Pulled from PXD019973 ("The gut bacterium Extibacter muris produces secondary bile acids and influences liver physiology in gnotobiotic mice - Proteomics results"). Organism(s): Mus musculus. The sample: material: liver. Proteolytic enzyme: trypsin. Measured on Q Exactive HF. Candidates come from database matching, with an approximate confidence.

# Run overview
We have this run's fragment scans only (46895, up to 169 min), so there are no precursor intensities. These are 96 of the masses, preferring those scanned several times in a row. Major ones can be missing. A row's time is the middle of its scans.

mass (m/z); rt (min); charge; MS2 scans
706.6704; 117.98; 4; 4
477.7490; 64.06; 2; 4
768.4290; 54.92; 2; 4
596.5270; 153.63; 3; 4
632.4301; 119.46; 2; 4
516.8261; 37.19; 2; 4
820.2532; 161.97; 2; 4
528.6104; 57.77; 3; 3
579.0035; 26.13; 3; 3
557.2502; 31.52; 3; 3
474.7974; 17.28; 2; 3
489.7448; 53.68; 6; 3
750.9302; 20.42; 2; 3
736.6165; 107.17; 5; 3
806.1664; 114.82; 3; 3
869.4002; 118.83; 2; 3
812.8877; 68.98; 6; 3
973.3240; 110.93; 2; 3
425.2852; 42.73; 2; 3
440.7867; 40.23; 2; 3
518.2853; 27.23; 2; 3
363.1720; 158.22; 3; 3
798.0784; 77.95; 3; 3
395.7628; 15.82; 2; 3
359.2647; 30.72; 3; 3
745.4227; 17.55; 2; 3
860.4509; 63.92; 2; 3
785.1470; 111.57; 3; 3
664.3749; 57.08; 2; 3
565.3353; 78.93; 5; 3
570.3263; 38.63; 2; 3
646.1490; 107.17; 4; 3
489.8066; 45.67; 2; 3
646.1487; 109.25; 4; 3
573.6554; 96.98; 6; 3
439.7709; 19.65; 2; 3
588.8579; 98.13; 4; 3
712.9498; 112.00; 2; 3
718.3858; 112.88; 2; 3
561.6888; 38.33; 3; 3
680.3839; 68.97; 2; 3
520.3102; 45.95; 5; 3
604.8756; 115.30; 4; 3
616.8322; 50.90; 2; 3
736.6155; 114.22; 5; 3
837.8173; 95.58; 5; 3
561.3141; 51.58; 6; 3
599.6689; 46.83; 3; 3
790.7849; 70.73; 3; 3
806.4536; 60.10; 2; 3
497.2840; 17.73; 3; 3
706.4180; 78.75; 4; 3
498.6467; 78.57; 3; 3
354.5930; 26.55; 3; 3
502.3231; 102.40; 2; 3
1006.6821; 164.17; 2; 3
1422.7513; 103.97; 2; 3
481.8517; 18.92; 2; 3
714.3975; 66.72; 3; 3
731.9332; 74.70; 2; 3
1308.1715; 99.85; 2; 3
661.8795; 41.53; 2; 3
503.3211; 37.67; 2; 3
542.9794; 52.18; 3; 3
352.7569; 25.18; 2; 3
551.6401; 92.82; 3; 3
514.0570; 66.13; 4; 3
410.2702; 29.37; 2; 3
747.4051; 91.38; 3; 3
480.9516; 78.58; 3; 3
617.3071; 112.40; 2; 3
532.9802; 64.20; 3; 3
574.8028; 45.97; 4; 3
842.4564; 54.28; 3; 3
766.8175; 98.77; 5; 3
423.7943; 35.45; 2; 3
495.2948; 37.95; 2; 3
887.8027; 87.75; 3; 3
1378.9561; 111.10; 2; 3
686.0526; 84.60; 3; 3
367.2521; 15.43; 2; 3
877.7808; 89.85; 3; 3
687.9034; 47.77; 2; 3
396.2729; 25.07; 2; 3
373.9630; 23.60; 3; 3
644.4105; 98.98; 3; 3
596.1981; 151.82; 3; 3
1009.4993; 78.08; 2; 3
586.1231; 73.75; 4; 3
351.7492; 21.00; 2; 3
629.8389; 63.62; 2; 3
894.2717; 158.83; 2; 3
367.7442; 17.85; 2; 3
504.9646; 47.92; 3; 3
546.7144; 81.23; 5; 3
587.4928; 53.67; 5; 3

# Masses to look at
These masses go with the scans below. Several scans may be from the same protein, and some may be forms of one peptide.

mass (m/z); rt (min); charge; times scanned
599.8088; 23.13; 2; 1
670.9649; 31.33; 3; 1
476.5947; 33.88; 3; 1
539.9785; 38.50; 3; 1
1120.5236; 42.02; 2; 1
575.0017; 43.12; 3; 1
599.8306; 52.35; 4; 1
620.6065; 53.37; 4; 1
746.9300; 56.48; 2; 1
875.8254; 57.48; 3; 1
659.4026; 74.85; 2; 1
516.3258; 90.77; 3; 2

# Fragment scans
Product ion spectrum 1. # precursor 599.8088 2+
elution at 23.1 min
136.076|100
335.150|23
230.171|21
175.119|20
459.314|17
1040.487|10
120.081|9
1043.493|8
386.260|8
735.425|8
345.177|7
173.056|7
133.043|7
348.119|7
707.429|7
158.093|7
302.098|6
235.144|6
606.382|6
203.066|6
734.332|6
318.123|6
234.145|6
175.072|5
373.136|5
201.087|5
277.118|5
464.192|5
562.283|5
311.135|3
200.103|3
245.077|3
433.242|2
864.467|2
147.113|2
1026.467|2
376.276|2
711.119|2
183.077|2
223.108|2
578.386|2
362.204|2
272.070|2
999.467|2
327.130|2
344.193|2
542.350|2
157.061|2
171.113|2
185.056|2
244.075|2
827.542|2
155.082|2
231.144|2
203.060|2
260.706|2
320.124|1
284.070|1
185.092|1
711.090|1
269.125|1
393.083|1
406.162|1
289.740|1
Peaks accounted for: 120.08 (immonium F), 133.04 (immonium C(cam)), 158.09 (y1-NH3), 175.12 (y1), 230.17 (whole tag), 318.12 (y2-NH3), 335.15 (y2), 406.16 (internal-FEE), 459.31 (b2), 464.19 (y3), 578.39 (a3), 606.38 (b3), 707.43 (a4), 735.43 (b4), 864.47 (b5)
Putative IDs: {"TK(+229.16)FEEC(+57.02)R": "probable, 95%"}
From: Ran-specific GTPase-activating protein (Ranbp1, P34022)

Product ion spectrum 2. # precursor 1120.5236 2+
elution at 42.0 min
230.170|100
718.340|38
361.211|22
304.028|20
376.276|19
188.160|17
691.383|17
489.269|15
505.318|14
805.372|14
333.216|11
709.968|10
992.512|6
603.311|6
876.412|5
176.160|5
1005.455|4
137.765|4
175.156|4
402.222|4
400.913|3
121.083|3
Peaks accounted for: 230.17 (whole tag), 333.22 (a1), 361.21 (b1), 376.28 (y1), 489.27 (b2), 505.32 (y2), 603.31 (b3), 691.38 (y4), 718.34 (b4), 805.37 (b5), 876.41 (b6), 992.51 (y7), 1005.46 (b7)
Putative IDs: {"(+229.16)-MQNDSAENETAEGEEK(+229.16)": "secure, 99%"}
From: Caldesmon 1 (Cald1, E9QA15)

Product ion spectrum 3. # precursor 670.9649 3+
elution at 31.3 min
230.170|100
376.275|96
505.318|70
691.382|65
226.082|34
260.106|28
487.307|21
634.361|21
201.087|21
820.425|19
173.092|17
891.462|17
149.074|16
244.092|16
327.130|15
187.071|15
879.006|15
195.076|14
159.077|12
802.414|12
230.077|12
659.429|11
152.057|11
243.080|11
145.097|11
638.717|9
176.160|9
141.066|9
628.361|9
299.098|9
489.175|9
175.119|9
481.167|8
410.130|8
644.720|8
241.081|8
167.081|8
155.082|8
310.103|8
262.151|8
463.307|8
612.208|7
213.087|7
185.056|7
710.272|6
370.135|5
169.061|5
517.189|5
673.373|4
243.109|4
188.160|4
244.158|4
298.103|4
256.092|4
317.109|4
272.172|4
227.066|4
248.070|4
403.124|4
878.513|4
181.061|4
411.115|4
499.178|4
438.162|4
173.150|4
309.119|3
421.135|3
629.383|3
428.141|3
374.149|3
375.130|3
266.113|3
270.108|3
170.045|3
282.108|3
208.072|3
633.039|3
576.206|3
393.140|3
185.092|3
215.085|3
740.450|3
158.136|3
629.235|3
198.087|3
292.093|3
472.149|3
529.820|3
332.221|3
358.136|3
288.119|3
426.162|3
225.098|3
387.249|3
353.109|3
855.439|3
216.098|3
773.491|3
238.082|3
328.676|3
Against scan 2, this peptide measures about 229.16 Da lighter. Shared peaks include scan 2's y1, y2 and y4. Moved by the same mass: that scan's b2 to 260.11, b3 to 374.15, b4 to 489.18, b5 to 576.21.
Peaks accounted for: 230.17 (whole tag), 243.08 (b2-NH3), 244.16 (y2-H2O(2+)), 260.11 (b2), 270.11 (internal-SAE-H2O), 288.12 (internal-SAE), 299.10 (internal-NDS-H2O), 317.11 (internal-NDS), 358.14 (internal-QND), 374.15 (b3), 376.28 (y1), 472.15 (b4-NH3), 487.31 (y2-H2O), 489.18 (b4), 505.32 (y2), 576.21 (b5), 629.24 (b6-H2O), 634.36 (y3), 673.37 (y4-H2O), 691.38 (y4), 802.41 (y5-H2O), 820.43 (y5), 891.46 (y6)
Putative IDs: {"MQNDSAENETAEGEEK(+229.16)": "secure, 99%"}
From: Caldesmon 1 (Cald1, E9QA15)

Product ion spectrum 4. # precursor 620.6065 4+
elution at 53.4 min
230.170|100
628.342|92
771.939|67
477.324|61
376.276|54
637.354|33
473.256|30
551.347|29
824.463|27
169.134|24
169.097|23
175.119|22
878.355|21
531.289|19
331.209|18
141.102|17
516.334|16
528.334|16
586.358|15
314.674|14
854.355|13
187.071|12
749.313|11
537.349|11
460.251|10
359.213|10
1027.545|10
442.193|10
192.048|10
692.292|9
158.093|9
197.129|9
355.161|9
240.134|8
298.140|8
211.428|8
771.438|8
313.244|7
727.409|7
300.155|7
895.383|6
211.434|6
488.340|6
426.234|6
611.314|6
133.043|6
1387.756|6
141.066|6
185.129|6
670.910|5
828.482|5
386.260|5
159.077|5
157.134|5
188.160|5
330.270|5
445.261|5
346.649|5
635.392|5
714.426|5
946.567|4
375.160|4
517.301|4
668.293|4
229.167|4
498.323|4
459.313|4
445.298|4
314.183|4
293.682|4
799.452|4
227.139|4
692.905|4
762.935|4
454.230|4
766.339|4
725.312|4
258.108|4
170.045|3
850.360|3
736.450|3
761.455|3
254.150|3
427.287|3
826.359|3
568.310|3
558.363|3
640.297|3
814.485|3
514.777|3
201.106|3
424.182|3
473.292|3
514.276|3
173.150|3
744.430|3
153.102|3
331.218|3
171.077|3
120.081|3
Peaks accounted for: 141.07 (b2-H2O), 158.09 (y1-NH3), 159.08 (b2), 175.12 (y1), 230.17 (whole tag), 240.13 (internal-PAA), 258.11 (internal-AEG), 298.14 (internal-PAE), 314.18 (y3-NH3), 314.67 (y6(2+)), 331.21 (y3), 355.16 (internal-PAEG), 442.19 (internal-PAASD), 454.23 (internal-PAEGV), 460.25 (y4), 488.34 (a3), 498.32 (b3-H2O), 516.33 (b3), 531.29 (y5), 551.35 (b6(2+)), 586.36 (internal-K(+229.16)PM), 611.31 (y6-NH3), 628.34 (y6), 635.39 (b8(2+)), 670.91 (b9(2+)), 714.43 (b10(2+)), 727.41 (y7), 744.43 (b5), 762.94 (b11-H2O(2+)), 771.94 (b11(2+)), 824.46 (y8), 828.48 (b12(2+))
Putative IDs: {"ASK(+229.16)PMK(+229.16)PAASDLPVPAEGVR": "secure, 99%"}
From: Caldesmon 1 (Cald1, E9QA15)

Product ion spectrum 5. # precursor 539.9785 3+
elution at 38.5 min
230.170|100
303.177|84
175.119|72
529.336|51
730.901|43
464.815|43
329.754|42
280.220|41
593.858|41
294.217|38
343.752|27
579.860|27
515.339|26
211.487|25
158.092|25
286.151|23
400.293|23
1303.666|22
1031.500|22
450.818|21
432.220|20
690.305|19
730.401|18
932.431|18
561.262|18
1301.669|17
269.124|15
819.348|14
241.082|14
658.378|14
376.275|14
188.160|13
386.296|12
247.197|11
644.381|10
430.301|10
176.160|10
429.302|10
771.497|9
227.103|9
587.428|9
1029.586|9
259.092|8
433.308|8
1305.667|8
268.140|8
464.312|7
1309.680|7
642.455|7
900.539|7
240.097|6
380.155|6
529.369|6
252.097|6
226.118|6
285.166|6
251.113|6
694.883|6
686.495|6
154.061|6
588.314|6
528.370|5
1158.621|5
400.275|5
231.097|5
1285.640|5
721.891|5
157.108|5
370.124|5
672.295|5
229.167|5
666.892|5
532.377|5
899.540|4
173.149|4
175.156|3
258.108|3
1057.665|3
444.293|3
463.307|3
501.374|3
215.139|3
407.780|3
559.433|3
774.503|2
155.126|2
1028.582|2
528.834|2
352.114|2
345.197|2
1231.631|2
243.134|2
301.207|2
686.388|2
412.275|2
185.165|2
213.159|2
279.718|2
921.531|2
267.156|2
Peaks accounted for: 157.11 (y1-H2O), 158.09 (y1-NH3), 175.12 (y1), 185.17 (internal-VL-CO), 213.16 (internal-VL), 215.14 (internal-LE-CO), 230.17 (whole tag), 231.10 (internal-EE-CO), 240.10 (internal-EQ-H2O), 241.08 (internal-EE-H2O), 243.13 (internal-LE), 258.11 (internal-EQ), 259.09 (internal-EE), 285.17 (y2-H2O), 286.15 (y2-NH3), 294.22 (b1(2+)), 303.18 (y2), 343.75 (b2(2+)), 400.29 (b3(2+)), 432.22 (y3), 464.82 (b4(2+)), 529.34 (b5(2+)), 559.43 (a1), 561.26 (y4), 587.43 (b1), 593.86 (b6(2+)), 658.38 (b7(2+)), 672.30 (y5-H2O), 686.50 (b2), 690.31 (y5), 819.35 (y6), 932.43 (y7), 1031.50 (y8), 1057.67 (b5)
Putative IDs: {"(+229.16)-K(+229.16)VLEEEEQR": "secure, 99%"}
From: Caldesmon 1 (Cald1, E9QA15)

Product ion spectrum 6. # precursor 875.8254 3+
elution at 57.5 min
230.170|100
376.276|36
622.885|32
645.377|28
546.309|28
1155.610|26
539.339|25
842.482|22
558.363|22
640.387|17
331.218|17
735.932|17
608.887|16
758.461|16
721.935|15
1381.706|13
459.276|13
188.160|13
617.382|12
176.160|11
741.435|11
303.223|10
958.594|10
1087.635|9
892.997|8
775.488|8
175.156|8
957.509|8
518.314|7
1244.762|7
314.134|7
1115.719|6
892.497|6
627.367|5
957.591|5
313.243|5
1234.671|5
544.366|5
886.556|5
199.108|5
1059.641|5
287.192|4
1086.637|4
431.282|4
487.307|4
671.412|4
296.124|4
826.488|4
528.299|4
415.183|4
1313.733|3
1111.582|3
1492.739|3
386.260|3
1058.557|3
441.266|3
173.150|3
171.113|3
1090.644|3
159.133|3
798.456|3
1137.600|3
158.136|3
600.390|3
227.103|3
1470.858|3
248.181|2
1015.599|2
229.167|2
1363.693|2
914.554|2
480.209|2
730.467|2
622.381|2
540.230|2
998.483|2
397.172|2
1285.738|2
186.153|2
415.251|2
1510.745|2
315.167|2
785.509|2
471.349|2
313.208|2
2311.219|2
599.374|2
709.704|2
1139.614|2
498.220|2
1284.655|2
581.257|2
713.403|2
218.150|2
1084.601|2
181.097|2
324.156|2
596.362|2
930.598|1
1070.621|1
Peaks accounted for: 171.11 (internal-PT-CO), 181.10 (internal-PT-H2O), 199.11 (internal-PT), 227.10 (internal-EP), 230.17 (whole tag), 296.12 (internal-PTD-H2O), 303.22 (a1), 314.13 (internal-PTD), 315.17 (internal-QSV), 324.16 (internal-PEP), 331.22 (b1), 376.28 (y1), 415.18 (internal-PTDT), 431.28 (a2), 441.27 (b2-H2O), 459.28 (b2), 471.35 (internal-LK(+229.16)), 487.31 (internal-K(+229.16)E), 518.31 (a3), 528.30 (b3-H2O), 539.34 (y2), 540.23 (internal-PEPTD), 546.31 (b3), 558.36 (b6(2+)), 600.39 (internal-LK(+229.16)E), 617.38 (a4), 622.38 (y3-H2O), 622.89 (b7(2+)), 627.37 (b4-H2O), 640.39 (y3), 645.38 (b4), 671.41 (b8(2+)), 713.40 (internal-K(+229.16)EPE), 730.47 (a5), 735.93 (b9(2+)), 741.44 (y4), 758.46 (b5), 842.48 (y5), 892.50 (b12(2+)), 893.00 (b12(2+) 13C), 957.51 (y6), 1058.56 (y7), 1115.72 (b6), 1137.60 (y8-H2O), 1139.61 (y16-NH3(2+)), 1155.61 (y8), 1244.76 (b7), 1284.66 (y9), 1363.69 (y10-H2O), 1381.71 (y10), 1470.86 (b9), 1492.74 (y11-H2O), 1510.75 (y11)
Putative IDs: {"(+229.16)-TQSVLK(+229.16)EPEPTDTTTYK(+229.16)": "secure, 99%"}
From: NADH dehydrogenase [ubiquinone] flavoprotein 3, mitochondrial (Ndufv3, Q8BK30)

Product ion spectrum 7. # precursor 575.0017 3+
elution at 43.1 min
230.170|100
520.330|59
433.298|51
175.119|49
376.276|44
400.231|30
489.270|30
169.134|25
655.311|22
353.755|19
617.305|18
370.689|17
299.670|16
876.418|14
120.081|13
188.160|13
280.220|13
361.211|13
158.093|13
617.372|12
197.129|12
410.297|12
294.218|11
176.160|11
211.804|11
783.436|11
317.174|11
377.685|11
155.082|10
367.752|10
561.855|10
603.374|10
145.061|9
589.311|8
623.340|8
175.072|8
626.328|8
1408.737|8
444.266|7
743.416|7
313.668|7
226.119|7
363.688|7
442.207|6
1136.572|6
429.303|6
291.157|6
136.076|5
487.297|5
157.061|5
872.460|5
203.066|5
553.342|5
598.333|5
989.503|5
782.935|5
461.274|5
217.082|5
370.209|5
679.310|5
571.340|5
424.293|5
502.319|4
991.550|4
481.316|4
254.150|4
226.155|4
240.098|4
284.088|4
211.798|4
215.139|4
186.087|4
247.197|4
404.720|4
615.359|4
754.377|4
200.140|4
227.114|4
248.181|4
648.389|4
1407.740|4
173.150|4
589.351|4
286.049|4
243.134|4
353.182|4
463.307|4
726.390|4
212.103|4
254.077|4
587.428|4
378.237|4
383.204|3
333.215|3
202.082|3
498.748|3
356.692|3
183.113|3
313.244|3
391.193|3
Peaks accounted for: 120.08 (immonium F), 158.09 (y1-NH3), 175.12 (y1), 230.17 (whole tag), 294.22 (b1(2+)), 367.75 (b2(2+)), 391.19 (y3), 424.29 (b3(2+)), 481.32 (b5(2+)), 553.34 (b7(2+)), 587.43 (b1), 617.37 (b8(2+)), 876.42 (y9), 989.50 (y10), 1136.57 (y11)
Putative IDs: {"(+229.16)-K(+229.16)FIGGSGQVSER": "secure, 99%"}
From: Amine oxidase [flavin-containing] B (Maob, Q8BW75)

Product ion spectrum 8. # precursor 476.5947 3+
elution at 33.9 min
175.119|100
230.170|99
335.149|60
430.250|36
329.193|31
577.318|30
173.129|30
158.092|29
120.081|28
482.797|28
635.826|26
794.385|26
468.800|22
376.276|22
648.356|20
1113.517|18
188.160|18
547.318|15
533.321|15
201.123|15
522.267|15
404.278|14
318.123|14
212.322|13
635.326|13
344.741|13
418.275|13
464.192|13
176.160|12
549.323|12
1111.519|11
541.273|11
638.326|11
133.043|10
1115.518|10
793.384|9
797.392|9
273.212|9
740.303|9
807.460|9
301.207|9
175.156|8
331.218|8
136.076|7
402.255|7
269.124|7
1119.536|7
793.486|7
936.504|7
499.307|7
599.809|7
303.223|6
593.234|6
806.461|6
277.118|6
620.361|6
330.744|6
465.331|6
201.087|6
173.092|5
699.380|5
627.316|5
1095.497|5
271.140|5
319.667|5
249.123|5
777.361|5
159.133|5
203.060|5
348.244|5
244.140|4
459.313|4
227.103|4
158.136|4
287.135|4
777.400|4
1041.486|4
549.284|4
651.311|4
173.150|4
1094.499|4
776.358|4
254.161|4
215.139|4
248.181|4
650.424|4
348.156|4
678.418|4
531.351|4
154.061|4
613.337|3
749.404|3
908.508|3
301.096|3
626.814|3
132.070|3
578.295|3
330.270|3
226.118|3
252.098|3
Relative to scan 1, this peptide measures about 229.16 Da heavier. Shared peaks include scan 1's y1, y2 and y3.
Peaks accounted for: 120.08 (immonium F), 133.04 (immonium C(cam)), 158.09 (y1-NH3), 175.12 (y1), 230.17 (whole tag), 303.22 (a1), 318.12 (y2-NH3), 331.22 (b1), 335.15 (y2), 344.74 (b2(2+)), 418.28 (b3(2+)), 464.19 (y3), 482.80 (b4(2+)), 547.32 (b5(2+)), 549.28 (y6(2+)), 593.23 (y4), 740.30 (y5)
Putative IDs: {"(+229.16)-TK(+229.16)FEEC(+57.02)R": "secure, 99%"}
From: Ran-specific GTPase-activating protein (Ranbp1, P34022)

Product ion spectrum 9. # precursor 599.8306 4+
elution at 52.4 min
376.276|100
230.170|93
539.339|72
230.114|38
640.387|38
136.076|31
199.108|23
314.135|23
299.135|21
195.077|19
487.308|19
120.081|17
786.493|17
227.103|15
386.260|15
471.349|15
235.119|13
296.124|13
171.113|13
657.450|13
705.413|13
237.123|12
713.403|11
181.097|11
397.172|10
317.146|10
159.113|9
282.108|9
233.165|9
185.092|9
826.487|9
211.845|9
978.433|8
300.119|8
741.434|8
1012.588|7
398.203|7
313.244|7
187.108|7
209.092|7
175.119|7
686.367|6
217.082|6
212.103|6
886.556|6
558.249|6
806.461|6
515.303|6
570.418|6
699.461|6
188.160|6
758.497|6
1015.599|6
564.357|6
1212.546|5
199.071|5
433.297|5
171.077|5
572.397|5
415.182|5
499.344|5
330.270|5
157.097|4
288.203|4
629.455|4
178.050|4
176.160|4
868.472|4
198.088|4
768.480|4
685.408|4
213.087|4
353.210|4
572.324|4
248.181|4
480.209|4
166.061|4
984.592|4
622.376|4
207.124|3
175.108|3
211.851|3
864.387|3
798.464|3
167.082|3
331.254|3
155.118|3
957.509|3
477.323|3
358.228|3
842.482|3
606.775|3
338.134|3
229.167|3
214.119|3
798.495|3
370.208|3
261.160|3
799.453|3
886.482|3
Against scan 6, the neutral mass is about 229.16 Da lighter. Shared peaks include scan 6's y1, y2, y3, y4, y5 and y6. Moved by the same mass: that scan's b2 to 230.11, b3 to 317.15, b6 to 886.56, b7 to 1015.60.
Peaks accounted for: 136.08 (immonium Y), 212.10 (b2-H2O), 213.09 (b2-NH3), 230.11 (b2), 230.17 (whole tag), 296.12 (internal-PTD-H2O), 299.14 (b3-H2O), 300.12 (b3-NH3), 314.14 (internal-PTD), 317.15 (b3), 376.28 (y1), 398.20 (b4-H2O), 415.18 (internal-PTDT), 539.34 (y2), 570.42 (internal-VLK(+229.16)), 622.38 (y3-H2O), 640.39 (y3), 657.45 (internal-SVLK(+229.16)), 699.46 (internal-VLK(+229.16)E), 713.40 (internal-K(+229.16)EPE), 741.43 (y4), 842.48 (y5), 886.56 (b6), 957.51 (y6), 1015.60 (b7)
Putative IDs: {"TQSVLK(+229.16)EPEPTDTTTYK(+229.16)": "secure, 99%"}
From: NADH dehydrogenase [ubiquinone] flavoprotein 3, mitochondrial (Ndufv3, Q8BK30)

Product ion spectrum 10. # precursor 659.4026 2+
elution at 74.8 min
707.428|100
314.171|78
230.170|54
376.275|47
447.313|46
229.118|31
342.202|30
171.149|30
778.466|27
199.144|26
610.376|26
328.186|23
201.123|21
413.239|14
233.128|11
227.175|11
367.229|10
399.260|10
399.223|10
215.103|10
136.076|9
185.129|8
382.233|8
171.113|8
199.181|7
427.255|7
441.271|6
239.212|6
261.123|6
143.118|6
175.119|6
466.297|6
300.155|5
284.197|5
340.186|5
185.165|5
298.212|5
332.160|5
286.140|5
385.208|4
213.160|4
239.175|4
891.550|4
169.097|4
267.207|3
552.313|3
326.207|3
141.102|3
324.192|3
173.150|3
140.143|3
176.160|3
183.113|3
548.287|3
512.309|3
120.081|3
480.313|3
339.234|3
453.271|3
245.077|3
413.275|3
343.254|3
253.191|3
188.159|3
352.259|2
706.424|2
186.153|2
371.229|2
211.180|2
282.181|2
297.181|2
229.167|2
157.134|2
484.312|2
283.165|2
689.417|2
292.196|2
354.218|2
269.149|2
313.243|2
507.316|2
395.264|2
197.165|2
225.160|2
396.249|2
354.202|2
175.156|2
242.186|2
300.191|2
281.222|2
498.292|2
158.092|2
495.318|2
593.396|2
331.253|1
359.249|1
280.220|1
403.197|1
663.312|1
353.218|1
Peaks accounted for: 136.08 (immonium Y), 141.10 (internal-AP-CO), 157.13 (internal-LA-CO), 169.10 (internal-AP), 171.15 (a2), 185.13 (internal-LA), 199.14 (b2), 199.18 (internal-LL-CO), 201.12 (internal-DL-CO), 215.10 (internal-VD), 227.18 (internal-LL), 229.12 (internal-DL), 230.17 (whole tag), 233.13 (internal-PY-CO), 261.12 (internal-PY), 282.18 (internal-LAP), 298.21 (internal-LLA), 314.17 (b3), 328.19 (internal-VDL), 332.16 (internal-APY), 342.20 (internal-DLL), 359.25 (y1-NH3), 376.28 (y1), 395.26 (internal-LLAP), 399.26 (a4), 403.20 (internal-APYA), 413.24 (internal-DLLA), 427.26 (b4), 441.27 (internal-VDLL), 447.31 (y2), 610.38 (y3), 689.42 (y4-H2O), 707.43 (y4), 778.47 (y5), 891.55 (y6)
Putative IDs: {"VVDLLAPYAK(+229.16)": "secure, 99%"}
From: ATP synthase F(1) complex catalytic subunit beta, mitochondrial (Atp5f1b, P56480)

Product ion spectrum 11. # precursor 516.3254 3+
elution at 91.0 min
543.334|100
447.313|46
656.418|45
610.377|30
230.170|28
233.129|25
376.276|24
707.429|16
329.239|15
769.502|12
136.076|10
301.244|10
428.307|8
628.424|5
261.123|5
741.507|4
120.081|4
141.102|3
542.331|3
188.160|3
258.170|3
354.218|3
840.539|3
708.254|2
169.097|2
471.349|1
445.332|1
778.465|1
Against scan 10, this peptide measures about 229.16 Da heavier. Recurring here: scan 10's y1, y2, y3, y4 and y5. Shifted by that mass: scan 10's b2 to 428.31, b3 to 543.33, b4 to 656.42.
Peaks accounted for: 136.08 (immonium Y), 141.10 (internal-AP-CO), 169.10 (internal-AP), 230.17 (whole tag), 233.13 (internal-PY-CO), 261.12 (internal-PY), 301.24 (a1), 329.24 (b1), 354.22 (y4(2+)), 376.28 (y1), 428.31 (b2), 447.31 (y2), 543.33 (b3), 610.38 (y3), 628.42 (a4), 656.42 (b4), 707.43 (y4), 741.51 (a5), 769.50 (b5), 778.47 (y5), 840.54 (b6)
Putative IDs: {"(+229.16)-VVDLLAPYAK(+229.16)": "secure, 99%"}
From: ATP synthase F(1) complex catalytic subunit beta, mitochondrial (Atp5f1b, P56480)

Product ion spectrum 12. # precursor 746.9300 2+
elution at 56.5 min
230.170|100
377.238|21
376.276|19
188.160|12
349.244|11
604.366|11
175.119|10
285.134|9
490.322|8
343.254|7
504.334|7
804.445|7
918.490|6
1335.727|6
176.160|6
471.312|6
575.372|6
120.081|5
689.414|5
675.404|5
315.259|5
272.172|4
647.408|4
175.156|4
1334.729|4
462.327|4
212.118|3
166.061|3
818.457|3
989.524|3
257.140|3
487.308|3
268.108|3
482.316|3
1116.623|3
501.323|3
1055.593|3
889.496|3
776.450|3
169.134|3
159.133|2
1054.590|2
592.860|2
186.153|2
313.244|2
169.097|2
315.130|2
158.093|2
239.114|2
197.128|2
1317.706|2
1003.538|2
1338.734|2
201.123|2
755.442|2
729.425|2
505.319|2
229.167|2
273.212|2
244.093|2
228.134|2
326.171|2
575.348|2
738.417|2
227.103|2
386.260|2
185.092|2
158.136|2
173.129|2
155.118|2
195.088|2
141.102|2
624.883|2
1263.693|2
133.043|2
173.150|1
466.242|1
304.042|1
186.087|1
Peaks accounted for: 120.08 (immonium F), 230.17 (whole tag), 315.13 (internal-NAE), 349.24 (a1), 376.28 (y1), 377.24 (b1), 462.33 (a2), 487.31 (y2-NH3), 490.32 (b2), 504.33 (y2), 575.37 (y3), 604.37 (b3), 647.41 (a4), 675.40 (b4), 689.41 (y4), 738.42 (p-NH3(2+)), 776.45 (a5), 804.45 (b5), 818.46 (y5), 889.50 (y6), 918.49 (b6), 989.52 (b7), 1003.54 (y7), 1116.62 (y8)
Putative IDs: {"(+229.16)-FLNAENAQK(+229.16)": "secure, 99%"}
From: Ran-specific GTPase-activating protein (Ranbp1, P34022)

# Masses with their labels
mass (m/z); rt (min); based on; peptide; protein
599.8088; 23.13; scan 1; TK(+229.16)FEEC(+57.02)R; Ranbp1
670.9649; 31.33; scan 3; MQNDSAENETAEGEEK(+229.16); Cald1
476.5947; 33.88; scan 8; (+229.16)-TK(+229.16)FEEC(+57.02)R; Ranbp1
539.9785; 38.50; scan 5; (+229.16)-K(+229.16)VLEEEEQR; Cald1
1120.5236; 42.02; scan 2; (+229.16)-MQNDSAENETAEGEEK(+229.16); Cald1
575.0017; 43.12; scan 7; (+229.16)-K(+229.16)FIGGSGQVSER; Maob
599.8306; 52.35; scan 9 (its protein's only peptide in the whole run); TQSVLK(+229.16)EPEPTDTTTYK(+229.16); Ndufv3 (rests on one peptide)
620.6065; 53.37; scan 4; ASK(+229.16)PMK(+229.16)PAASDLPVPAEGVR; Cald1
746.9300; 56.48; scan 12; (+229.16)-FLNAENAQK(+229.16); Ranbp1
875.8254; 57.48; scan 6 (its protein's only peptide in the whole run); (+229.16)-TQSVLK(+229.16)EPEPTDTTTYK(+229.16); Ndufv3 (rests on one peptide)
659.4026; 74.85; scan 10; VVDLLAPYAK(+229.16); Atp5f1b
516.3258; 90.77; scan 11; (+229.16)-VVDLLAPYAK(+229.16); Atp5f1b

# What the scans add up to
- Scans 1, 8 and 12: 2 peptides of Ran-specific GTPase-activating protein (Ranbp1, P34022). These scans cover residues 142-150 and 153-159 of its 203 residues.
- Scans 2, 3, 4 and 5: 3 peptides of Caldesmon 1 (Cald1, E9QA15). These scans cover residues 137-152, 553-561 and 666-685 of its 768 residues.